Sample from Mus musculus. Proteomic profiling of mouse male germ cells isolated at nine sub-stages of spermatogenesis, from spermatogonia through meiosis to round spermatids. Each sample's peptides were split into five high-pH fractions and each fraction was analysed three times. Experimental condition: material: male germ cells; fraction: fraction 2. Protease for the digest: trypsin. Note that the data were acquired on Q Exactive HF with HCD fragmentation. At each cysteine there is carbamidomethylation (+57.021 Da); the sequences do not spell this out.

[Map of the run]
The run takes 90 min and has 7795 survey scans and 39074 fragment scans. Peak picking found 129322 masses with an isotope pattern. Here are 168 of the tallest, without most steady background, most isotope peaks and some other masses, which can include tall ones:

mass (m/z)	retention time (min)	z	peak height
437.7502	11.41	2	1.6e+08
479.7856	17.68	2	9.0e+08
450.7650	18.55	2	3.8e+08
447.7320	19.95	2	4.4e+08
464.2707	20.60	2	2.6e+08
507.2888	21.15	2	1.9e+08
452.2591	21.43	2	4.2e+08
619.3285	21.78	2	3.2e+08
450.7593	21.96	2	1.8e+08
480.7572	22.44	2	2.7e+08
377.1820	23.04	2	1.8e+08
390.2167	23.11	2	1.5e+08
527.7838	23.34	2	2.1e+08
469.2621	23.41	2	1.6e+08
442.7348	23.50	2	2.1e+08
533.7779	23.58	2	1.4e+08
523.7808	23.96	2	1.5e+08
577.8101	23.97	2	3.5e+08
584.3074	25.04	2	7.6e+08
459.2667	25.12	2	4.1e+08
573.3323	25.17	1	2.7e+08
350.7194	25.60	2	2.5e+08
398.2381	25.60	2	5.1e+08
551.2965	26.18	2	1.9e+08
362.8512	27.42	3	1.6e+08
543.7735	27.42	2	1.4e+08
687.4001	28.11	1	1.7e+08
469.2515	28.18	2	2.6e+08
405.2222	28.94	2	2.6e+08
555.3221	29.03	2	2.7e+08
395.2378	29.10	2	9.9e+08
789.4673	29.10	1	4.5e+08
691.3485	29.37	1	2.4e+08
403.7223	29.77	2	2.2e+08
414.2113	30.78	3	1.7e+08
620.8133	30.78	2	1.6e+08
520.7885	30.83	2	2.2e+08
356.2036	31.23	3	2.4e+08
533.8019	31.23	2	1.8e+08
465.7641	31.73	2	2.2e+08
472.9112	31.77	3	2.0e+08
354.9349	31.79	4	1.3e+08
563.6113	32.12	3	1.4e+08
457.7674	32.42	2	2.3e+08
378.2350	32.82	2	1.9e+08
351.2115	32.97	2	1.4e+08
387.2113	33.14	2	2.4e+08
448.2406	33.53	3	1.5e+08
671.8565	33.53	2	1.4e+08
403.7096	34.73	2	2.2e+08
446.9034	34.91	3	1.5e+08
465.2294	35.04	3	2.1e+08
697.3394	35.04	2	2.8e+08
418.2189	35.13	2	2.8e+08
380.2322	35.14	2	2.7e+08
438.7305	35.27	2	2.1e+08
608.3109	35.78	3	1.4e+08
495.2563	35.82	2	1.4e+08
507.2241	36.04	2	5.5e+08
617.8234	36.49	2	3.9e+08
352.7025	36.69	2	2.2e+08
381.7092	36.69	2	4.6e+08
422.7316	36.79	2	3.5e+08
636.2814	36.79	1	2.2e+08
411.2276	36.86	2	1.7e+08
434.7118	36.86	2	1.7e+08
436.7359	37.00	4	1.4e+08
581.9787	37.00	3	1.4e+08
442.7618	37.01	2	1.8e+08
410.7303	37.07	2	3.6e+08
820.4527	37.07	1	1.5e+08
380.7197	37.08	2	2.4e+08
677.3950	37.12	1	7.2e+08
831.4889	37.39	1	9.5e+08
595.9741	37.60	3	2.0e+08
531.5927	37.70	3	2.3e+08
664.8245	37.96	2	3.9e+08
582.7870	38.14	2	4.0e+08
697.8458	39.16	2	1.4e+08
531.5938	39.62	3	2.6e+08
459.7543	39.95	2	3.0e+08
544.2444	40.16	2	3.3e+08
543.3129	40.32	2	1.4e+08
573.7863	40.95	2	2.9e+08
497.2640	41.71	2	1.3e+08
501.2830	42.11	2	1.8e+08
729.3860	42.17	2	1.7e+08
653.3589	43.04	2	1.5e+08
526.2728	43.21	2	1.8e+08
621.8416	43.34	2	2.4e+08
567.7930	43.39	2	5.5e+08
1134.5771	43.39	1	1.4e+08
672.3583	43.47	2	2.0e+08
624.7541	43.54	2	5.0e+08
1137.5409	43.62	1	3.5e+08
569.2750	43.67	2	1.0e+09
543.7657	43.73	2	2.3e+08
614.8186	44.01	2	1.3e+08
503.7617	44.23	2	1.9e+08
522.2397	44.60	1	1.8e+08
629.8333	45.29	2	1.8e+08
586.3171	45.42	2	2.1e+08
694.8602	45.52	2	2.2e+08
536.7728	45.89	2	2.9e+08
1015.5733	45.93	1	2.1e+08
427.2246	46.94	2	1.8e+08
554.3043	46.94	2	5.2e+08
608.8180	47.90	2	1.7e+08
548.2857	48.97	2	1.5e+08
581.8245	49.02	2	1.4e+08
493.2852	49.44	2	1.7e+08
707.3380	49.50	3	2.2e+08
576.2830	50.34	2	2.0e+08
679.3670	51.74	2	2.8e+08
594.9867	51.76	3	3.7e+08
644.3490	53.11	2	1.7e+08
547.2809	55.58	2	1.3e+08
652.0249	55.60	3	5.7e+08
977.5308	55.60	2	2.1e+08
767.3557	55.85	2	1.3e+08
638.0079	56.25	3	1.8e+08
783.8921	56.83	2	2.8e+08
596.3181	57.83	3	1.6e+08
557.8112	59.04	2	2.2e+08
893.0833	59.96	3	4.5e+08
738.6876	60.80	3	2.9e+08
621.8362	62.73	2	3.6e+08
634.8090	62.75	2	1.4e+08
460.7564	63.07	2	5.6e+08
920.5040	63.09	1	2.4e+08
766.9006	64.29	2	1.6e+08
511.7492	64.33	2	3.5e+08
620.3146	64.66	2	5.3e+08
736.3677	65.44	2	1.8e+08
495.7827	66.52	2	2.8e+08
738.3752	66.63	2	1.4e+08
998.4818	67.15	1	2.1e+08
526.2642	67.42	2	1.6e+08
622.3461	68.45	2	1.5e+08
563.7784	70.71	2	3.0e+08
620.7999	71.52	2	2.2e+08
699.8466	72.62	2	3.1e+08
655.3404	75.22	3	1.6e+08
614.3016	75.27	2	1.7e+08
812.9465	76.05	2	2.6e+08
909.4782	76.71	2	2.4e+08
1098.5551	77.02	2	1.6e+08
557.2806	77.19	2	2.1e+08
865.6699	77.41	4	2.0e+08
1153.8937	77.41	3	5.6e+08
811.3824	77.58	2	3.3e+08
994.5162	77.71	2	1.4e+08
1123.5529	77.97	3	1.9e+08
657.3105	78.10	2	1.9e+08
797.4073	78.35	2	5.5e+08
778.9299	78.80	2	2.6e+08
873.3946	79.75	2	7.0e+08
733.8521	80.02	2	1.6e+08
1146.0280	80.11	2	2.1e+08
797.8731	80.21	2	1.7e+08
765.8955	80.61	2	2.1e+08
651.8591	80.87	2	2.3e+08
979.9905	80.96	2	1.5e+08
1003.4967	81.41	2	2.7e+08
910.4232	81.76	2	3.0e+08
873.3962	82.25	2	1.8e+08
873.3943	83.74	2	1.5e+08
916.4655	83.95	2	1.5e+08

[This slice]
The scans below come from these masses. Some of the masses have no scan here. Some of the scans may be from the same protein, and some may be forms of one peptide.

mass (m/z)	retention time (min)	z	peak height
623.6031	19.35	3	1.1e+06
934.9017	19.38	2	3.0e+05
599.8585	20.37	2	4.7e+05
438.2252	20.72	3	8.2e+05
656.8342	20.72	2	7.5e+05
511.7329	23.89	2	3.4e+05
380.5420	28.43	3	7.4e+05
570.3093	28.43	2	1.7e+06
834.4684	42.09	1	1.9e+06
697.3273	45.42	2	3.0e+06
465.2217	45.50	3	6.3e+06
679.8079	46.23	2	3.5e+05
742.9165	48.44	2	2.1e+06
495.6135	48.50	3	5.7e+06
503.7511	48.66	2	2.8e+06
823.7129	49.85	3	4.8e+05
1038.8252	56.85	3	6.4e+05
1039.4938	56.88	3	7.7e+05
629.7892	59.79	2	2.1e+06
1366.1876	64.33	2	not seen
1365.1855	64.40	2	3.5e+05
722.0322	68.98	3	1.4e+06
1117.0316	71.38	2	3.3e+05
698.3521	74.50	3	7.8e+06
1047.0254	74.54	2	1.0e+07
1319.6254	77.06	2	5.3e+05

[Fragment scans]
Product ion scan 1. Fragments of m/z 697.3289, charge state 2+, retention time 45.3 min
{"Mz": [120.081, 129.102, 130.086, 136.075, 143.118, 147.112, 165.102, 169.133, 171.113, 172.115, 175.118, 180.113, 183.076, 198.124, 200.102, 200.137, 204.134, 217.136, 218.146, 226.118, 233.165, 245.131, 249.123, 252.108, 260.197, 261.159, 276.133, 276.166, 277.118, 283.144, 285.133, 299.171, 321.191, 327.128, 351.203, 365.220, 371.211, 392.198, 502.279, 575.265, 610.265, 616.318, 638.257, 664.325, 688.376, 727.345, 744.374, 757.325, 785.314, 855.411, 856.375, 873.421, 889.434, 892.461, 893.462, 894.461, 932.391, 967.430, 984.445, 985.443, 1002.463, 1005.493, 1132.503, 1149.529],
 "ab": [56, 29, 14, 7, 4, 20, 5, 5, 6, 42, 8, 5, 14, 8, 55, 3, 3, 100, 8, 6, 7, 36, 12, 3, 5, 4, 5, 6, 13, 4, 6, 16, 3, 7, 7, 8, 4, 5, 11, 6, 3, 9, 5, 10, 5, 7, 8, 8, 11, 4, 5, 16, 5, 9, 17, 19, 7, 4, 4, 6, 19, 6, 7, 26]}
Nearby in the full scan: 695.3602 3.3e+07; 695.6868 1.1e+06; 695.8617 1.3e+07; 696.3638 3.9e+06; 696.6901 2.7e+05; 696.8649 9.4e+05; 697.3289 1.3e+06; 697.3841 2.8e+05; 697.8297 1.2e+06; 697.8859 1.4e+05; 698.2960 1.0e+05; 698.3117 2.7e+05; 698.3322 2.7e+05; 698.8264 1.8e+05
Matches:
1. MLFEEQNHFAK, probability 99%
Source protein: Chromosome-associated kinesin KIF4 (Kif4, P33174)
Interpreted peaks: 120.081 F immonium, 129.102 y1-H2O, 130.086 y1-NH3, 147.112 y1, 200.137 y2-H2O, 217.136 a2, 218.146 y2, 233.165 internal LF-CO, 245.131 b2, 249.123 internal FE-CO, 252.108 internal NH, 261.159 internal LF, 277.118 internal FE, 285.133 internal HF, 365.220 y3, 392.198 b3, 502.279 y4, 575.265 y9²⁺, 616.318 y5, 727.345 y6-NH3, 744.374 y6, 855.411 y7-H2O, 873.421 y7, 984.445 y8-H2O, 985.443 y8-NH3, 1002.463 y8, 1132.503 y9-NH3, 1149.529 y9

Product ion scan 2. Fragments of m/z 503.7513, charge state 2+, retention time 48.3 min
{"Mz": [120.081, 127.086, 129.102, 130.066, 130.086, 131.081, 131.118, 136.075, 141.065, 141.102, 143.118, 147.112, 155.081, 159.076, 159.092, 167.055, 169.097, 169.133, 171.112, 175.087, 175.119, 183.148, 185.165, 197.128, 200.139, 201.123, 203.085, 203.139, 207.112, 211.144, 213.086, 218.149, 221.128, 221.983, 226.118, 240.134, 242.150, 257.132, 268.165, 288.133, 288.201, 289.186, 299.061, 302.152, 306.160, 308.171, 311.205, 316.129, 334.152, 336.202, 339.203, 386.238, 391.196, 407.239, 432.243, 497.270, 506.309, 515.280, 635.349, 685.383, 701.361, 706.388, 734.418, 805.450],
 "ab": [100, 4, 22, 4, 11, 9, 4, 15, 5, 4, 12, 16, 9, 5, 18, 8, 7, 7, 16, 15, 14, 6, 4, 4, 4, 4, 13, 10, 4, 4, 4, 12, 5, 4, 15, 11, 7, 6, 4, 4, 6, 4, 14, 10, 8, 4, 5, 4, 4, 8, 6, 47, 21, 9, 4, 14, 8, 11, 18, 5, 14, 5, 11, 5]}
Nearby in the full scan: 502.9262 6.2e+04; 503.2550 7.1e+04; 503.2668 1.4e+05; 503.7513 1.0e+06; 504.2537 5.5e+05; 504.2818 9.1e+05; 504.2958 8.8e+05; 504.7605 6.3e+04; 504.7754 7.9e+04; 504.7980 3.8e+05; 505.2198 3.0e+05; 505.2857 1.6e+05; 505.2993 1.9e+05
Matches:
1. GTFWEPAAK, probability 99%
Source protein: FIGNL1-interacting regulator of recombination and mitosis (Firrm, Q3TQQ9)
Interpreted peaks: 120.081 F immonium, 129.102 y1-H2O, 130.086 y1-NH3, 131.081 a2, 141.065 b2-H2O, 141.102 internal PA-CO, 147.112 y1, 159.076 b2, 159.092 W immonium, 169.097 internal PA, 200.139 y2-H2O, 201.123 y2-NH3, 218.149 y2, 240.134 internal PAA, 288.133 b3-H2O, 289.186 y3, 306.160 internal FW-CO, 316.129 internal WE, 334.152 internal FW, 386.238 y4, 497.270 y5-H2O, 515.280 y5, 701.361 y6

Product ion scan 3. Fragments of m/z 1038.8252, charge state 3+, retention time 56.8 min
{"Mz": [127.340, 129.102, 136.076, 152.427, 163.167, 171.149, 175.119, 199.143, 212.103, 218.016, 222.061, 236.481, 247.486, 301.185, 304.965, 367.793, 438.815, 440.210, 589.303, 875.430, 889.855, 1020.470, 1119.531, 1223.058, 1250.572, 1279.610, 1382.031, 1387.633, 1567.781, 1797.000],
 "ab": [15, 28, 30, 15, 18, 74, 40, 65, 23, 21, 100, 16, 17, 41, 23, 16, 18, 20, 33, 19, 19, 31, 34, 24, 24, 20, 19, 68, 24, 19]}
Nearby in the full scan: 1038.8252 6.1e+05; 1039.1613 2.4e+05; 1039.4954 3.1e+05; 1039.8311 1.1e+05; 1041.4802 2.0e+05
Matches:
1. VVEGTALSASQDNPSSAIHMVSQTDTQGQR, probability 90%
Source protein: Histone H4 transcription factor (Hinfp, Q8K1K9)
Interpreted peaks: 171.149 a2, 175.119 y1, 199.143 b2, 212.103 internal NP, 589.303 y5, 1020.470 y9, 1119.531 y10, 1223.058 y23²⁺, 1250.572 y11, 1279.610 y24²⁺, 1387.633 y12

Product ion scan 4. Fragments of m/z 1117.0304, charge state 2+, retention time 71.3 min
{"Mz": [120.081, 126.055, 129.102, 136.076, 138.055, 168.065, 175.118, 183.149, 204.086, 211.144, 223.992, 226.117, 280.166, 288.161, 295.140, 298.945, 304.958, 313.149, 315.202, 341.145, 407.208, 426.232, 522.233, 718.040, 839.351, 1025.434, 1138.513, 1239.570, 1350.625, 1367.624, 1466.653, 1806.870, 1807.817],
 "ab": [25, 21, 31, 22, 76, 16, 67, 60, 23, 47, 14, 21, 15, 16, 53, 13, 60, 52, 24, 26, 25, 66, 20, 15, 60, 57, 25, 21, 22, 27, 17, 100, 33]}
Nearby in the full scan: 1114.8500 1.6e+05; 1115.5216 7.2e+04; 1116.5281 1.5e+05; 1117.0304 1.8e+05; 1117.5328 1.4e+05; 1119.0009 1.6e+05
Matches:
1. LPSQPQDVQTLWSTEDMTR as its M+1 isotope, probability 98%
Source protein: FIGNL1-interacting regulator of recombination and mitosis (Firrm, Q3TQQ9)
Interpreted peaks: 175.118 y1, 183.149 a2, 211.144 b2, 226.117 internal QP, 280.166 b3-H2O, 295.140 internal PSQ-H2O, 313.149 internal PSQ, 341.145 internal PQD, 407.208 y3, 426.232 b4, 522.233 y4, 839.351 y7, 1025.434 y8, 1138.513 y9, 1239.570 y10, 1367.624 y11, 1807.817 b16-H2O

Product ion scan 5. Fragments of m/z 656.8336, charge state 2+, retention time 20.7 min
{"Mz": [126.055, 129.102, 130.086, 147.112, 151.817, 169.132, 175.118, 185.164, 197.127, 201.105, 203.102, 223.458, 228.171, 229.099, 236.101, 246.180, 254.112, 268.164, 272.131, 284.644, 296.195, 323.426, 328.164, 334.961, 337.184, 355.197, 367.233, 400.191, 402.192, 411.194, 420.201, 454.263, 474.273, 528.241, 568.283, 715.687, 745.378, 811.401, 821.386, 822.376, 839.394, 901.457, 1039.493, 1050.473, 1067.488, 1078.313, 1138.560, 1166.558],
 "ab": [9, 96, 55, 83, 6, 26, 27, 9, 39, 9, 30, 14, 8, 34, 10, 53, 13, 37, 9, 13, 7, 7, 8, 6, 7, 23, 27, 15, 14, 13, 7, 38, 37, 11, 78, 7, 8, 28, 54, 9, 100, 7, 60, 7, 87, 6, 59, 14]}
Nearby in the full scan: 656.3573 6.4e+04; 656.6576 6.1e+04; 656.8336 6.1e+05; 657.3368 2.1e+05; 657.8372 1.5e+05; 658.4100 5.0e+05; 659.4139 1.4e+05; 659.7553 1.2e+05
Matches:
1. RDQPAPSSPMVK, probability 99%
Source protein: Chromosome transmission fidelity protein 18 homolog (Chtf18, Q8BIW9)
Interpreted peaks: 129.102 y1-H2O, 130.086 y1-NH3, 147.112 y1, 201.105 internal PM-CO, 228.171 y2-H2O, 229.099 internal PM, 246.180 y2, 272.131 b2, 400.191 b3, 411.194 b8-H2O²⁺, 420.201 b8²⁺, 474.273 y4, 568.283 b5, 745.378 y7, 811.401 a8, 821.386 b8-H2O, 822.376 b8-NH3, 839.394 b8, 1039.493 a10, 1050.473 b10-NH3, 1067.488 b10, 1138.560 y11-H2O, 1166.558 b11

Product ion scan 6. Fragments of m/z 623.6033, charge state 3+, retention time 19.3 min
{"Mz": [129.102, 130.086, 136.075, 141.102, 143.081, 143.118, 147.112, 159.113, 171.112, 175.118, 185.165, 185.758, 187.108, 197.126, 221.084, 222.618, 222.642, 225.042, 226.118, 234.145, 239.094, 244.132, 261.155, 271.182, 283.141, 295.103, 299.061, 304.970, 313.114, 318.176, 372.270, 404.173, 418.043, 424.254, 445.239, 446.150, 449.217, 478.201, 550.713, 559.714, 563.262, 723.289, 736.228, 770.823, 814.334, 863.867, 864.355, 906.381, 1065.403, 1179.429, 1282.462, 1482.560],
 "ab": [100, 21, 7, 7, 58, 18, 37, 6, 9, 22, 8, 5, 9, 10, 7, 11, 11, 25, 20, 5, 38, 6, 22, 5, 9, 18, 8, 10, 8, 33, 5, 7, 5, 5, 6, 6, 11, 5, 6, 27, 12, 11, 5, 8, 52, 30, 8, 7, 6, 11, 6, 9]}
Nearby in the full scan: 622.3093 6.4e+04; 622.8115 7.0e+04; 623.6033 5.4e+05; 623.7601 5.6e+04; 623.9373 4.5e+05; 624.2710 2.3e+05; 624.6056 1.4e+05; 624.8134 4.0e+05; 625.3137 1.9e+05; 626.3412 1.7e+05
Matches:
1. AAVSCRPSTSECNMGNK, probability 99%
Source protein: DMRT-like family C1c1 (Dmrtc1c2, Q9D410)
Interpreted peaks: 129.102 y1-H2O, 130.086 y1-NH3, 143.081 b2, 147.112 y1, 244.132 y2-NH3, 261.155 y2, 318.176 y3, 404.173 internal SCR, 449.217 y4, 563.262 y5, 723.289 y6, 770.823 y13²⁺, 814.334 y14²⁺, 863.867 y15²⁺

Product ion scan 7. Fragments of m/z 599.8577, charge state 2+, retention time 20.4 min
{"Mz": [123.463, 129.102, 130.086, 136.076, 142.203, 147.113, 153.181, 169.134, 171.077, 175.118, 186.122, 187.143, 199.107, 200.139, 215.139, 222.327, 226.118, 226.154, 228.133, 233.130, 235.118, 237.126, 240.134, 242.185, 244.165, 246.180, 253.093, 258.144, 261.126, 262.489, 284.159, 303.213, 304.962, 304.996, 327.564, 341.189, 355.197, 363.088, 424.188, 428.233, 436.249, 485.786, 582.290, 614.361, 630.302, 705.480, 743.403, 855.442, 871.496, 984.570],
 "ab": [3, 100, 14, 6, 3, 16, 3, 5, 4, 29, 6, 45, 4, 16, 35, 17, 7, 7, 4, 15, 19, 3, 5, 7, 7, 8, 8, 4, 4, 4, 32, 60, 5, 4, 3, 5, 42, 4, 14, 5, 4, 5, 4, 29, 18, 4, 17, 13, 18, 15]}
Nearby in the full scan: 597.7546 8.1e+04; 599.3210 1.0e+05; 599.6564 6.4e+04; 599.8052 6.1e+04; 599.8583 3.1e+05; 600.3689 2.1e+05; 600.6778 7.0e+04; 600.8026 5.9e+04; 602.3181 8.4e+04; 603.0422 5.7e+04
Matches:
1. TLIKEPVDKR, probability 99%
Source protein: Histone-lysine N-methyltransferase SETD2 (Setd2, E9Q5F9)
Interpreted peaks: 175.118 y1, 187.143 a2, 215.139 b2, 303.213 y2, 355.197 internal KEP, 436.249 y7²⁺, 614.361 y5, 743.403 y6, 871.496 y7, 984.570 y8

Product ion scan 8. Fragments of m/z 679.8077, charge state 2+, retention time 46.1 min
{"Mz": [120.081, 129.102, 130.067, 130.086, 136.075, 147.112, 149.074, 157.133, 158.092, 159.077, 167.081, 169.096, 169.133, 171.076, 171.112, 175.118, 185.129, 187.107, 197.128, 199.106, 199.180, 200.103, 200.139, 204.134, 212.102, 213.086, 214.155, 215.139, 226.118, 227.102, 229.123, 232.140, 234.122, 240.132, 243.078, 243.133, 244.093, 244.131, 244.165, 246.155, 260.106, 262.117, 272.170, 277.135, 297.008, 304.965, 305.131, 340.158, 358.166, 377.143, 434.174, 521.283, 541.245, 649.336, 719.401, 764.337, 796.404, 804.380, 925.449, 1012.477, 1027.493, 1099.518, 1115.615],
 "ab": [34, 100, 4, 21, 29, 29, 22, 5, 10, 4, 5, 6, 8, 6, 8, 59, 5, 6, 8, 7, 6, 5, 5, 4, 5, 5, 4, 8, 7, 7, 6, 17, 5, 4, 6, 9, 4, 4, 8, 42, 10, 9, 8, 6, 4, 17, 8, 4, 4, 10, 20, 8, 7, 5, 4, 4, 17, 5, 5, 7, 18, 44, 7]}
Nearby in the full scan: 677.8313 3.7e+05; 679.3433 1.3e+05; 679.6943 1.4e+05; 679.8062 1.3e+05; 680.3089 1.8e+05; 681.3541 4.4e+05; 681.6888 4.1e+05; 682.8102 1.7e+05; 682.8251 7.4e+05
Matches:
1. MQSSEFQFAQR, probability 99%
Source protein: Ribosomal RNA processing protein 1 homolog B (Rrp1b, Q91YK2)
Interpreted peaks: 120.081 F immonium, 158.092 y1-NH3, 175.118 y1, 243.078 b2-NH3, 260.106 b2, 434.174 b4, 521.283 y4, 649.336 y5, 796.404 y6, 925.449 y7, 1012.477 y8, 1099.518 y9

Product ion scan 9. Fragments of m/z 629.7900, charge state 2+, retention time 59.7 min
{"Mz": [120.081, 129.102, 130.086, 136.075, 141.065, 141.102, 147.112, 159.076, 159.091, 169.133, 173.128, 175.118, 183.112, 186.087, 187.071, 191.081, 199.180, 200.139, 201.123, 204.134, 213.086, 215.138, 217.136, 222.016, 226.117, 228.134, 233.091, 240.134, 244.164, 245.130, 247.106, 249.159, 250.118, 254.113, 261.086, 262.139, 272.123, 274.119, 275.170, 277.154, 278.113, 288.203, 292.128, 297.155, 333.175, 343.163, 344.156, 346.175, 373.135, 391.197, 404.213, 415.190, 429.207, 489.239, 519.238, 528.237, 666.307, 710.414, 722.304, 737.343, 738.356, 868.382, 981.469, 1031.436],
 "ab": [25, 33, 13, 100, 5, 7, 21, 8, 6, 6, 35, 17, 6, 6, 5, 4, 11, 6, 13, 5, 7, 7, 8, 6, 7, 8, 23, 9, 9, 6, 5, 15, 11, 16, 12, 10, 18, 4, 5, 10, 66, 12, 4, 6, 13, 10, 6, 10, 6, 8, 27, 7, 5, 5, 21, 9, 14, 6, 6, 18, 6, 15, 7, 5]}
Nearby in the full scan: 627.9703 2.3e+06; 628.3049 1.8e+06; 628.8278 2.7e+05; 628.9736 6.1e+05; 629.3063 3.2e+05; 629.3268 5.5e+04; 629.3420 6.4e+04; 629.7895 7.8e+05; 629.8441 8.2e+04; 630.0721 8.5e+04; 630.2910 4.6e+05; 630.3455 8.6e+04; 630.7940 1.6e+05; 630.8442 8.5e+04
Matches:
1. YNIMAFN(deam)AADK, probability 99%
Source protein: General transcription factor IIF subunit 1 (Gtf2f1, Q3THK3)
Interpreted peaks: 120.081 F immonium, 129.102 y1-H2O, 130.086 y1-NH3, 136.075 Y immonium, 147.112 y1, 159.076 internal N(deam)A-CO, 187.071 internal N(deam)A, 200.139 internal NI-CO, 217.136 internal IM-CO, 228.134 internal NI, 245.130 internal IM, 250.118 a2, 261.086 b2-NH3, 262.139 y2, 278.113 b2, 333.175 y3, 373.135 internal N(deam)AAD, 391.197 b3, 404.213 y4, 519.238 y5, 666.307 y6, 737.343 y7, 868.382 y8, 981.469 y9

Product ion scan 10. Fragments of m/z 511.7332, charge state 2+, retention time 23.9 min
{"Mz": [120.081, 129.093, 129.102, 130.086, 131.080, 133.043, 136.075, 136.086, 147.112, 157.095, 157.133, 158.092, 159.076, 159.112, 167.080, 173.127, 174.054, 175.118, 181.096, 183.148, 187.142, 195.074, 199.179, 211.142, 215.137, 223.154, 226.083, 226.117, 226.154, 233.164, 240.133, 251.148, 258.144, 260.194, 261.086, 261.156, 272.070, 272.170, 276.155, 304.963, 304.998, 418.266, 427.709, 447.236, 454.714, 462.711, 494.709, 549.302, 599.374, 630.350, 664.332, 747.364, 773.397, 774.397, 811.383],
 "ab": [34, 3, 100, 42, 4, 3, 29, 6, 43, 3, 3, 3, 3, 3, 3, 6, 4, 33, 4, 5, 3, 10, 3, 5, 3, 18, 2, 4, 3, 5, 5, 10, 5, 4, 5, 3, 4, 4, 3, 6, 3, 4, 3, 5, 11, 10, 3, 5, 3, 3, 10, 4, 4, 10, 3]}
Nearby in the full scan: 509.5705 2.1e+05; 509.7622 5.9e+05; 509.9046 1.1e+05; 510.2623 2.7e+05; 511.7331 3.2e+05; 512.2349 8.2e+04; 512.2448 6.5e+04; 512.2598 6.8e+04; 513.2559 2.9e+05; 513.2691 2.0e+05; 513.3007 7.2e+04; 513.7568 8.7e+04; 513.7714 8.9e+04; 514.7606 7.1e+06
Matches:
1. NPM(ox)DMGTIK, probability 99%
Source protein: Bromodomain-containing protein 3 (Brd3, Q8K2F0)
Interpreted peaks: 129.102 y1-H2O, 130.086 y1-NH3, 147.112 y1, 195.074 b2-NH3, 260.194 y2, 418.266 y4, 454.714 y8²⁺, 549.302 y5, 664.332 y6, 747.364 y7-CH4SO

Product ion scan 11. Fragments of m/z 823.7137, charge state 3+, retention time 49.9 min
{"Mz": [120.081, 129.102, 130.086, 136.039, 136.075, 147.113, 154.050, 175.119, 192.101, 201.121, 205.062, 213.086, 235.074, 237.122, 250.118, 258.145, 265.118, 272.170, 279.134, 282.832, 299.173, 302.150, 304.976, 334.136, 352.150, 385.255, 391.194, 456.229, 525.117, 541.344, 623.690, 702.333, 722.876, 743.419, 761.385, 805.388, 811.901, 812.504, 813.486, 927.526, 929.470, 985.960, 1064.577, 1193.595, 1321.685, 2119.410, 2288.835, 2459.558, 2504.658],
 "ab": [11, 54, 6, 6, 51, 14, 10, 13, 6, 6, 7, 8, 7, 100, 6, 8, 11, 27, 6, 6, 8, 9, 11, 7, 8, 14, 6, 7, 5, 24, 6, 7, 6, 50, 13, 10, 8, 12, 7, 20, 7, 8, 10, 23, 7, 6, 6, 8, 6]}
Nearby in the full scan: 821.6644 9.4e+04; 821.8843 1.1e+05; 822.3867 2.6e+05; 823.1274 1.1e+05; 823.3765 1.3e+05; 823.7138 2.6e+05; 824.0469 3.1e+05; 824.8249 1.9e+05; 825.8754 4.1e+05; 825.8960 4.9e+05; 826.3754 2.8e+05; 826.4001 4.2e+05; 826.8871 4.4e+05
Matches:
1. TYSM(ox)GGAYTAEQEHDSAIGVIPR, probability 99%
Source protein: Chromosome-associated kinesin KIF4 (Kif4, P33174)
Interpreted peaks: 136.075 Y immonium, 175.119 y1, 205.062 internal M(ox)G, 235.074 internal SM(ox), 237.122 a2, 265.118 b2, 272.170 y2, 334.136 b3-H2O, 352.150 b3, 385.255 y3, 541.344 y5, 761.385 y14²⁺, 812.504 y8, 927.526 y9, 1064.577 y10, 1321.685 y12

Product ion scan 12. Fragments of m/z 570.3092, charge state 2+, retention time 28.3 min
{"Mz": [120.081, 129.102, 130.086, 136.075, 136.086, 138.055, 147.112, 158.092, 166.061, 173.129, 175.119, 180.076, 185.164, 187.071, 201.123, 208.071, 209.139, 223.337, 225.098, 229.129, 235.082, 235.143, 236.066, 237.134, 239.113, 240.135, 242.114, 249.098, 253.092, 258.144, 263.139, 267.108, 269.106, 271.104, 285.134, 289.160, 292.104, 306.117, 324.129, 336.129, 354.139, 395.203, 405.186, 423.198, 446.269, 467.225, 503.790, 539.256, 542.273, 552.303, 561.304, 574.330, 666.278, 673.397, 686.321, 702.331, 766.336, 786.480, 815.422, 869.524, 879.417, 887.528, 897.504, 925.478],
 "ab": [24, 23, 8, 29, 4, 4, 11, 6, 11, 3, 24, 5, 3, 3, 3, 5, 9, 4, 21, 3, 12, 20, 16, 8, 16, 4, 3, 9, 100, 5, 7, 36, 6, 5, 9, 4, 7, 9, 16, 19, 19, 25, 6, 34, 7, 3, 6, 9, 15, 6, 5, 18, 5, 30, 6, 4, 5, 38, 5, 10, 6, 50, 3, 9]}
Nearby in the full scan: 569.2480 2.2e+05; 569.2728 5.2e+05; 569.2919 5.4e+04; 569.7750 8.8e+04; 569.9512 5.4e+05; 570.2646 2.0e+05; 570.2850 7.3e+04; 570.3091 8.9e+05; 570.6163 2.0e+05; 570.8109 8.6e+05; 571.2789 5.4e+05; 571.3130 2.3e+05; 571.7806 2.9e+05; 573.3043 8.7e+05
Matches:
1. DHTLVQTVAR, probability 99%
Source protein: Ribosomal RNA processing protein 1 homolog B (Rrp1b, Q91YK2)
Interpreted peaks: 158.092 y1-NH3, 173.129 internal TV-CO, 175.119 y1, 201.123 internal TV, 225.098 a2, 229.129 y2-NH3, 235.082 b2-H2O, 239.113 internal HT, 253.092 b2, 336.129 b3-H2O, 354.139 b3, 446.269 y4, 467.225 b4, 503.790 y9-H2O²⁺, 561.304 prec-H2O²⁺, 574.330 y5, 673.397 y6, 786.480 y7, 869.524 y8-H2O, 887.528 y8

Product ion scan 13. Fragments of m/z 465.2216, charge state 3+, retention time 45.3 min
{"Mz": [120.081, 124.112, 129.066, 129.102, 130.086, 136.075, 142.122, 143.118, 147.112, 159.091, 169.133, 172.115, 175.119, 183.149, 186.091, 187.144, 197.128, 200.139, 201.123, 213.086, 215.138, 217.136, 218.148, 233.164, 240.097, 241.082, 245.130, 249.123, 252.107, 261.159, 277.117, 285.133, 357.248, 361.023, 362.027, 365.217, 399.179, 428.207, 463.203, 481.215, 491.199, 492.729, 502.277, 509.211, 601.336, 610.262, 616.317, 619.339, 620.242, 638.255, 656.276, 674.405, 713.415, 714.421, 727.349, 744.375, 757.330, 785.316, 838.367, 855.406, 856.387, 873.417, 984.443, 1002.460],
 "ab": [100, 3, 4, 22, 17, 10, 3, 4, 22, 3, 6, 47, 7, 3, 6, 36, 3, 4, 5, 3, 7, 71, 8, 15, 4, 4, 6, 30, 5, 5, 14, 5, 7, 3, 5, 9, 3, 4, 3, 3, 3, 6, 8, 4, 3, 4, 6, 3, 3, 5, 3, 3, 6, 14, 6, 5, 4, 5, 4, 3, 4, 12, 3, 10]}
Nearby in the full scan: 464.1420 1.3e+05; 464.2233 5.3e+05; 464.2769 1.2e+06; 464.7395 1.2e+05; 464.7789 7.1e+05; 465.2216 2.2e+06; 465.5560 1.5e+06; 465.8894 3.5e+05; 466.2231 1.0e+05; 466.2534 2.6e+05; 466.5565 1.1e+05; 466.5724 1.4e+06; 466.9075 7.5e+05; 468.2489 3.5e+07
Same neutral mass as scan 1, in a different charge state and at about the same time. Recurring here: that scan's y1, y2, y3, y4, y5, y6, y7 and y8.
Matches:
1. MLFEEQNHFAK, probability 99%
Source protein: Chromosome-associated kinesin KIF4 (Kif4, P33174)
Interpreted peaks: 120.081 F immonium, 129.102 y1-H2O, 130.086 y1-NH3, 147.112 y1, 200.139 y2-H2O, 201.123 y2-NH3, 217.136 a2, 218.148 y2, 233.164 internal LF-CO, 245.130 b2, 249.123 internal FE-CO, 252.107 internal NH, 261.159 internal LF, 277.117 internal FE, 285.133 internal HF, 365.217 y3, 399.179 internal NHF, 428.207 y7-H2O²⁺, 492.729 y8-H2O²⁺, 502.277 y4, 509.211 internal EQNH, 616.317 y5, 727.349 y6-NH3, 744.375 y6, 855.406 y7-H2O, 856.387 y7-NH3, 873.417 y7, 984.443 y8-H2O, 1002.460 y8

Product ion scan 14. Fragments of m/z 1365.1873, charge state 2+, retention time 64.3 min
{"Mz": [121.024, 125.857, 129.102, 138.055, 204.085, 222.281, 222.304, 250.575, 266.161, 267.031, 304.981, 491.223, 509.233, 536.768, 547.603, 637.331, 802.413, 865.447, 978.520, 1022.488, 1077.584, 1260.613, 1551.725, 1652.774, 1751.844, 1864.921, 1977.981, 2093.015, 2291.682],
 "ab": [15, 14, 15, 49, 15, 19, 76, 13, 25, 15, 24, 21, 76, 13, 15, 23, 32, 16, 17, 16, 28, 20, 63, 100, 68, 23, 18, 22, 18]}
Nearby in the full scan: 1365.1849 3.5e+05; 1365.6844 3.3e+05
Matches:
1. EEIHKDLLVTGAYEITDQSGGAGGLR, probability 90%
Source protein: Transmembrane emp24 domain-containing protein 10 (Tmed10, Q9D1D4)
Interpreted peaks: 266.161 internal HK, 491.223 b4-H2O, 509.233 b4, 637.331 b5, 802.413 y9, 865.447 b7, 978.520 b8, 1077.584 b9, 1260.613 y13, 1551.725 y16, 1652.774 y17, 1751.844 y18, 1864.921 y19, 1977.981 y20, 2093.015 y21

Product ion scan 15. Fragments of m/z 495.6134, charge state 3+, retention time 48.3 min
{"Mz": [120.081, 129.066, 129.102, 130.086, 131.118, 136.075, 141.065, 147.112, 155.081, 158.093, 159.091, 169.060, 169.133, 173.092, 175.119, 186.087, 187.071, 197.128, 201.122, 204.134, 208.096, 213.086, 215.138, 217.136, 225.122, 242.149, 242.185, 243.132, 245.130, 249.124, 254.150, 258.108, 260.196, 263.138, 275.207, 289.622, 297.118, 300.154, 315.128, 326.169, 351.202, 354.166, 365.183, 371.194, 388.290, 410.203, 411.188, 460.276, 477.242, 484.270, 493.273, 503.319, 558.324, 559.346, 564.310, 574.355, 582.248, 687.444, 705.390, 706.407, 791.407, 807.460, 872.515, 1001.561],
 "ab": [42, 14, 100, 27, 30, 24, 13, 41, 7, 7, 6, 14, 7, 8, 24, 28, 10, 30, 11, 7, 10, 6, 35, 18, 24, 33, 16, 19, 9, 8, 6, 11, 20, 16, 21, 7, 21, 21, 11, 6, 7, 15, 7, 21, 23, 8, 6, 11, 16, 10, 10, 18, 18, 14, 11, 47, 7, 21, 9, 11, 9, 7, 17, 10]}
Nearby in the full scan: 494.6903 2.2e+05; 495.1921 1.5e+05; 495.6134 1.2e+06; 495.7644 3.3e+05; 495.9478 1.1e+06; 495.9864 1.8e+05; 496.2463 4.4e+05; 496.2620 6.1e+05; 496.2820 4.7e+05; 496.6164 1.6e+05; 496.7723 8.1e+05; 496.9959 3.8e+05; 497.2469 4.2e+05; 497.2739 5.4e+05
Matches:
1. LQELEGQIADLKK, probability 99%
Source protein: Chromosome-associated kinesin KIF4 (Kif4, P33174)
Interpreted peaks: 129.102 y1-H2O, 130.086 y1-NH3, 147.112 y1, 225.122 b2-NH3, 242.149 b2, 275.207 y2, 297.118 internal EGQ-H2O, 300.154 internal LEG, 315.128 internal EGQ, 354.166 b3-NH3, 371.194 b3, 388.290 y3, 484.270 b4, 503.319 y4, 574.355 y5, 687.444 y6, 872.515 y8, 1001.561 y9

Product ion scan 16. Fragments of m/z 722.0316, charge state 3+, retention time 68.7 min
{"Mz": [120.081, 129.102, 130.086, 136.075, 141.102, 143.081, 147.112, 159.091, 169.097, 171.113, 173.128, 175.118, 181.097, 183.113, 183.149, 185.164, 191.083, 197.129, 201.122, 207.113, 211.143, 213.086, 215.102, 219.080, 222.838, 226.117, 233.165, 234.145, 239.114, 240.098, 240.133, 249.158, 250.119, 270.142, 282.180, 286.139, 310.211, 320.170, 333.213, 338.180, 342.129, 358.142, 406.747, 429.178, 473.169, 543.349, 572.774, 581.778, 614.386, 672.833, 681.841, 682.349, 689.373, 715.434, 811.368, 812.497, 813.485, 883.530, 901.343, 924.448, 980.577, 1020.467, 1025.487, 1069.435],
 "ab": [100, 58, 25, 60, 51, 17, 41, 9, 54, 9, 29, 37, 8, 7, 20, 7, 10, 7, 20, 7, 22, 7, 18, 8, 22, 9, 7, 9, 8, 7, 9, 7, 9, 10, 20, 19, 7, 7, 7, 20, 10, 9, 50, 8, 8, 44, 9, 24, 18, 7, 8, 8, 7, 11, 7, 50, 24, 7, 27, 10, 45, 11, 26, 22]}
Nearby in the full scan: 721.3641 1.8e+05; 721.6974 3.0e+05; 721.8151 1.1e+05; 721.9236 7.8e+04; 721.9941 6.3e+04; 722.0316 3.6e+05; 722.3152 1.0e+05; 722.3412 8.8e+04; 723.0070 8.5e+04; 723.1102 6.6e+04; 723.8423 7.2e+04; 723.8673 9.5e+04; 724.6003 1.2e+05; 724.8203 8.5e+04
Matches:
1. MPDEPMEAPALPAPTAPIVSK as its M+2 isotope, probability 99%
Source protein: Bromodomain-containing protein 3 (Brd3, Q8K2F0)
Interpreted peaks: 129.102 y1-H2O, 130.086 y1-NH3, 147.112 y1, 234.145 y2, 240.133 internal APA, 270.142 internal APT, 282.180 internal PAL, 310.211 internal PIV, 333.213 y3, 342.129 internal PDE, 358.142 internal EPM, 406.747 y8²⁺, 429.178 internal PMEA, 473.169 b4, 543.349 y5, 614.386 y6, 715.434 y7, 883.530 y9, 901.343 b8, 980.577 y10, 1069.435 b10

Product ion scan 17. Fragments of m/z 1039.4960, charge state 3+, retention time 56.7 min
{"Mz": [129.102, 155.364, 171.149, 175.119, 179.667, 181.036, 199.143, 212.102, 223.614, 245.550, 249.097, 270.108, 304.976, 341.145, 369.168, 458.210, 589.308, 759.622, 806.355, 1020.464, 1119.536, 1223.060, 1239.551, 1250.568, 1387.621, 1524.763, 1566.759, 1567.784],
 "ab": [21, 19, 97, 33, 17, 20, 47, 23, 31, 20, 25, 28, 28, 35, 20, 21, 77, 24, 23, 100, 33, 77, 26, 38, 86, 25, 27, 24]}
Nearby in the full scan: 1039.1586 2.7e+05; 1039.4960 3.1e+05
Matches:
1. VVEGTALSASQDNPSSAIHMVSQTDTQGQR as its M+2 isotope, probability 90%
Source protein: Histone H4 transcription factor (Hinfp, Q8K1K9)
Interpreted peaks: 171.149 a2, 175.119 y1, 199.143 b2, 212.102 internal NP, 458.210 y8-H2O²⁺, 589.308 y5, 1020.464 y9, 1119.536 y10, 1223.060 y23²⁺, 1250.568 y11, 1387.621 y12

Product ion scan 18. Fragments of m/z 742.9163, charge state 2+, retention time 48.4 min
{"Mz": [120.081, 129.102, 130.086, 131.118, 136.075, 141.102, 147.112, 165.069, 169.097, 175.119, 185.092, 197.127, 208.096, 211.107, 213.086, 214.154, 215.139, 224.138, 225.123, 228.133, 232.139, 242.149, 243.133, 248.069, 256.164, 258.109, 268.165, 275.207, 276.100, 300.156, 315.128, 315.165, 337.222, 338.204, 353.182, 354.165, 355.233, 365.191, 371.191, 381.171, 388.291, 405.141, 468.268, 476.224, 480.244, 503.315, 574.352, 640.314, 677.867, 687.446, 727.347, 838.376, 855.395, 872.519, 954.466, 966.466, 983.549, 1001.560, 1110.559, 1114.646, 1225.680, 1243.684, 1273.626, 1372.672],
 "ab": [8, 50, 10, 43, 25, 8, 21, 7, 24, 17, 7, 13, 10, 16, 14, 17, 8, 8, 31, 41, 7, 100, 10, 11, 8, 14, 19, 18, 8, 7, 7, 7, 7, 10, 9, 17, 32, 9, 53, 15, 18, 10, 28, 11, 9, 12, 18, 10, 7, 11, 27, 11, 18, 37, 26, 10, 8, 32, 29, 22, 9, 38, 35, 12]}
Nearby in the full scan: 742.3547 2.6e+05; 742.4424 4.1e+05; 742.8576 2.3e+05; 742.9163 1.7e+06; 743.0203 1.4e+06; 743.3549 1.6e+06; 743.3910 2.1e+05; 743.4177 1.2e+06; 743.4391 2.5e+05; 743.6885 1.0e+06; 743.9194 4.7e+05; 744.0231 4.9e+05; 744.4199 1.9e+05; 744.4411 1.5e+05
Same neutral mass as scan 15, in a different charge state and at about the same time. Recurring here: that scan's b3, y1, y2, y3, y4, y5, y8 and y9.
Matches:
1. LQELEGQIADLKK, probability 99%
Source protein: Chromosome-associated kinesin KIF4 (Kif4, P33174)
Interpreted peaks: 129.102 y1-H2O, 130.086 y1-NH3, 147.112 y1, 214.154 a2, 215.139 internal EL-CO, 224.138 b2-H2O, 225.123 b2-NH3, 242.149 b2, 243.133 internal EL, 258.109 internal QE, 275.207 y2, 300.156 internal LEG, 315.128 internal EGQ, 353.182 b3-H2O, 354.165 b3-NH3, 371.191 b3, 388.291 y3, 503.315 y4, 574.352 y5, 677.867 y12-NH3²⁺, 872.519 y8, 983.549 y9-H2O, 1001.560 y9, 1114.646 y10, 1225.680 y11-H2O, 1243.684 y11
Another precursor seems to contribute: VQSCPDPAVYGVVQSGDHVGR/3 at m/z 743.02, with 175.119 y1, 228.133 b2, 232.139 y2, 315.165 b3, 468.268 y4, 640.314 y6, 727.347 y7, 954.466 y9, 1110.559 y11, 1273.626 y12

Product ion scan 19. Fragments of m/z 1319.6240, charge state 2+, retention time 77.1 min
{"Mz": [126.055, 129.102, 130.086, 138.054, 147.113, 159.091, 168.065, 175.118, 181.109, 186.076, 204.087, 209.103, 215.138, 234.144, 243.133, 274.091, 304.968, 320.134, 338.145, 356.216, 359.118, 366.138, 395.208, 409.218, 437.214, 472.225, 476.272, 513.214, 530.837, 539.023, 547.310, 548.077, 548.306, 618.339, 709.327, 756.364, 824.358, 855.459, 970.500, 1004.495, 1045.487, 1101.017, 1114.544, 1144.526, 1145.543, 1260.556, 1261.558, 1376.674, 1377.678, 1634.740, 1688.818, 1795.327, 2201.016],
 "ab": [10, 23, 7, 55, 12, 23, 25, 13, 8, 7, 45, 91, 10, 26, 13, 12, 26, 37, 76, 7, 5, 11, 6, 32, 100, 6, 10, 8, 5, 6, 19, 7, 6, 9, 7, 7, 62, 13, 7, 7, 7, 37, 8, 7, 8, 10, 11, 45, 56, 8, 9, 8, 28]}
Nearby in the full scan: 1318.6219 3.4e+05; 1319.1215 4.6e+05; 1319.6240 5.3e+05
Matches:
1. HAEVPPGTCPVDPFEAQ(deam)WAALESK as its M+1 isotope, probability 65%
2. HAEVPPGTCPVDPFEAQWAALESK as its M+2 isotope, probability 20%
Source protein: Protein numb homolog (Numb, Q9QZS3)
Interpreted peaks, assuming the first: 129.102 y1-H2O, 130.086 y1-NH3, 147.113 y1, 159.091 W immonium, 181.109 a2, 209.103 b2, 215.138 internal LE-CO, 234.144 y2, 243.133 internal LE, 320.134 b3-H2O, 338.145 b3, 409.218 a4, 437.214 b4, 476.272 y4, 513.214 internal PPGTC, 547.310 y5, 618.339 y6, 1004.495 y9, 1101.017 y20²⁺, 1145.543 b11, 1260.556 b12, 1261.558 b12 iso1, 1377.678 y12, 1688.818 y15, 2201.016 y20

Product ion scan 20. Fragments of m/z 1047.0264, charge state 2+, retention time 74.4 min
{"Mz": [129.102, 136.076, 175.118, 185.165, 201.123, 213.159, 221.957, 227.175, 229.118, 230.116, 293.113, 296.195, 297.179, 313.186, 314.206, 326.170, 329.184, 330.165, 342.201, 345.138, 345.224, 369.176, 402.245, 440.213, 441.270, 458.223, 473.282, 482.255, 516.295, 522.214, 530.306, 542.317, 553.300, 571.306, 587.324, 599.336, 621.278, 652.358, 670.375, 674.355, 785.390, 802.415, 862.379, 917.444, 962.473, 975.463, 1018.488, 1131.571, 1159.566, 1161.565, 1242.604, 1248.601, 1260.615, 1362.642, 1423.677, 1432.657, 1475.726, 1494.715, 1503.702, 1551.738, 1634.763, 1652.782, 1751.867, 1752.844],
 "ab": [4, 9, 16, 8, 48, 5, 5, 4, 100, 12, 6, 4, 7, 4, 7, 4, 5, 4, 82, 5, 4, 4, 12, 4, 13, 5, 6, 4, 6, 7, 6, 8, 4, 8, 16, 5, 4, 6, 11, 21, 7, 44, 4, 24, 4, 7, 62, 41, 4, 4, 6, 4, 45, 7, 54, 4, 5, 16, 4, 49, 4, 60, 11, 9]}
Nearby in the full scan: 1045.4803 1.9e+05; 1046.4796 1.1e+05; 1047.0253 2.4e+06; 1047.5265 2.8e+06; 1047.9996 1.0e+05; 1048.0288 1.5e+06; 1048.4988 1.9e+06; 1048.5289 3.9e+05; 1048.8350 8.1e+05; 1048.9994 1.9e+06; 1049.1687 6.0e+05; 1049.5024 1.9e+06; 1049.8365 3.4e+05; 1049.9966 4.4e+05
Against scan 14, this peptide measures about 636.32 Da lighter. Recurring here: scan 14's y9, y13, y16 and y17. Shifted by that mass: that scan's b7 to 229.118 (b2 here), b8 to 342.201 (b3 here), b9 to 441.270 (b4 here).
Matches:
1. DLLVTGAYEITDQSGGAGGLR, probability 99%
Source protein: Transmembrane emp24 domain-containing protein 10 (Tmed10, Q9D1D4)
Interpreted peaks: 136.076 Y immonium, 175.118 y1, 185.165 internal LV-CO, 201.123 a2, 213.159 internal LV, 227.175 internal LL, 229.118 b2, 293.113 internal YE, 314.206 a3, 329.184 internal VTGA, 330.165 internal ITD, 342.201 b3, 345.138 internal TDQ, 345.224 y3, 402.245 y4, 441.270 b4, 458.223 internal ITDQ, 473.282 y5, 530.306 y6, 542.317 b5, 587.324 y7, 599.336 b6, 652.358 b7-H2O, 670.375 b7, 674.355 y8, 785.390 y9-NH3, 802.415 y9, 917.444 y10, 962.473 b9, 1018.488 y11, 1131.571 y12, 1242.604 y13-H2O, 1260.615 y13, 1423.677 y14, 1494.715 y15, 1551.738 y16, 1634.763 y17-H2O, 1652.782 y17

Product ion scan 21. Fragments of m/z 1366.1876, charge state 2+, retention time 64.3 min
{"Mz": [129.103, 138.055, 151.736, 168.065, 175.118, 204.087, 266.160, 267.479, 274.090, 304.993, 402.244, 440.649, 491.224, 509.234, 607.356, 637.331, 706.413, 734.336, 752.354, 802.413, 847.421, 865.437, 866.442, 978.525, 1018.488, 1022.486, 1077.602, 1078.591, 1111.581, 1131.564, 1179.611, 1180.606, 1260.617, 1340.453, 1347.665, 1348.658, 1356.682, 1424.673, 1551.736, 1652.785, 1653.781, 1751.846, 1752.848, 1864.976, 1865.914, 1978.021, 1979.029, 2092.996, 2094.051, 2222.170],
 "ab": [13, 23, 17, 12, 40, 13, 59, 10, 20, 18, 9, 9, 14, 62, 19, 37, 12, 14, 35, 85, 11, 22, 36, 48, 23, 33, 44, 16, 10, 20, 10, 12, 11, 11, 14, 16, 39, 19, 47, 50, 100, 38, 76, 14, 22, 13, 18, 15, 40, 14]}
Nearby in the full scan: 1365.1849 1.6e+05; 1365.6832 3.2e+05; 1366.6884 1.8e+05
Matches:
1. EEIHKDLLVTGAYEITDQSGGAGGLR as its M+2 isotope, probability 99%
Source protein: Transmembrane emp24 domain-containing protein 10 (Tmed10, Q9D1D4)
Interpreted peaks: 175.118 y1, 266.160 internal HK, 402.244 y4, 491.224 b4-H2O, 509.234 b4, 637.331 b5, 734.336 b6-H2O, 752.354 b6, 802.413 y9, 847.421 b7-H2O, 865.437 b7, 866.442 b7 iso1, 978.525 b8, 1018.488 y11, 1077.602 b9, 1131.564 y12, 1179.611 y23²⁺, 1260.617 y13, 1356.682 prec-NH3²⁺, 1551.736 y16, 1652.785 y17, 1653.781 y17 iso1, 1751.846 y18, 1752.848 y18 iso1, 1978.021 y20, 1979.029 y20 iso1

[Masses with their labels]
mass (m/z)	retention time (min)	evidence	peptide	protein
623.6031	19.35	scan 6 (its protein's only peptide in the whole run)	AAVSCRPSTSECNMGNK	Dmrtc1c2 (rests on one peptide)
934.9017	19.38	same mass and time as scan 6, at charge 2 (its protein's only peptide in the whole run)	AAVSCRPSTSECNMGNK	Dmrtc1c2 (rests on one peptide)
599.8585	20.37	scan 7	TLIKEPVDKR	Setd2
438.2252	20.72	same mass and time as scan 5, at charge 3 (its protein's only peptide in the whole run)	RDQPAPSSPMVK	Chtf18 (rests on one peptide)
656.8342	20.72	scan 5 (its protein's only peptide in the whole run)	RDQPAPSSPMVK	Chtf18 (rests on one peptide)
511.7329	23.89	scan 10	NPM(ox)DMGTIK	Brd3
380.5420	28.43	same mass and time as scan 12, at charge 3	DHTLVQTVAR	Rrp1b
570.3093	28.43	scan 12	DHTLVQTVAR	Rrp1b
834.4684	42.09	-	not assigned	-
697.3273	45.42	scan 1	MLFEEQNHFAK	Kif4
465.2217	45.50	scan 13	MLFEEQNHFAK	Kif4
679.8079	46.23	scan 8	MQSSEFQFAQR	Rrp1b
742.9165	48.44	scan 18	LQELEGQIADLKK	Kif4
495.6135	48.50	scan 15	LQELEGQIADLKK	Kif4
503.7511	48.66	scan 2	GTFWEPAAK	Firrm
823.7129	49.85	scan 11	TYSM(ox)GGAYTAEQEHDSAIGVIPR	Kif4
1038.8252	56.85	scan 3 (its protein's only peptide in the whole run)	VVEGTALSASQDNPSSAIHMVSQTDTQGQR	Hinfp (rests on one peptide)
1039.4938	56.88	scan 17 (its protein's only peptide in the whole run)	VVEGTALSASQDNPSSAIHMVSQTDTQGQR as its M+2 isotope	Hinfp (rests on one peptide)
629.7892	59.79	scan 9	YNIMAFN(deam)AADK	Gtf2f1
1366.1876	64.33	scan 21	EEIHKDLLVTGAYEITDQSGGAGGLR as its M+2 isotope	Tmed10
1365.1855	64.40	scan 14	EEIHKDLLVTGAYEITDQSGGAGGLR	Tmed10
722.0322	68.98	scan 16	MPDEPMEAPALPAPTAPIVSK as its M+2 isotope	Brd3
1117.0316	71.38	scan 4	LPSQPQDVQTLWSTEDMTR as its M+1 isotope	Firrm
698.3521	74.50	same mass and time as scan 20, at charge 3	DLLVTGAYEITDQSGGAGGLR	Tmed10
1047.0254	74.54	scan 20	DLLVTGAYEITDQSGGAGGLR	Tmed10
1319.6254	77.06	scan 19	HAEVPPGTCPVDPFEAQ(deam)WAALESK as its M+1 isotope (uncertain)	Numb

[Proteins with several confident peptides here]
- Scans 1, 11, 13, 15 and 18: 3 peptides of Chromosome-associated kinesin KIF4 (Kif4, P33174). These scans cover residues 95-117, 603-615 and 902-912 of its 1231 residues.
- Scans 2 and 4: 2 peptides of FIGNL1-interacting regulator of recombination and mitosis (Firrm, Q3TQQ9). These scans cover residues 409-427 and 819-827 of its 903 residues.
- Scans 8 and 12: 2 peptides of Ribosomal RNA processing protein 1 homolog B (Rrp1b, Q91YK2). These scans cover residues 5-15 and 205-214 of its 724 residues.
- Scans 10 and 16: 2 peptides of Bromodomain-containing protein 3 (Brd3, Q8K2F0). These scans cover residues 78-86 and 414-434 of its 726 residues.
- Scans 14, 20 and 21: 2 peptides of Transmembrane emp24 domain-containing protein 10 (Tmed10, Q9D1D4). These scans cover residues 46-71 of its 219 residues.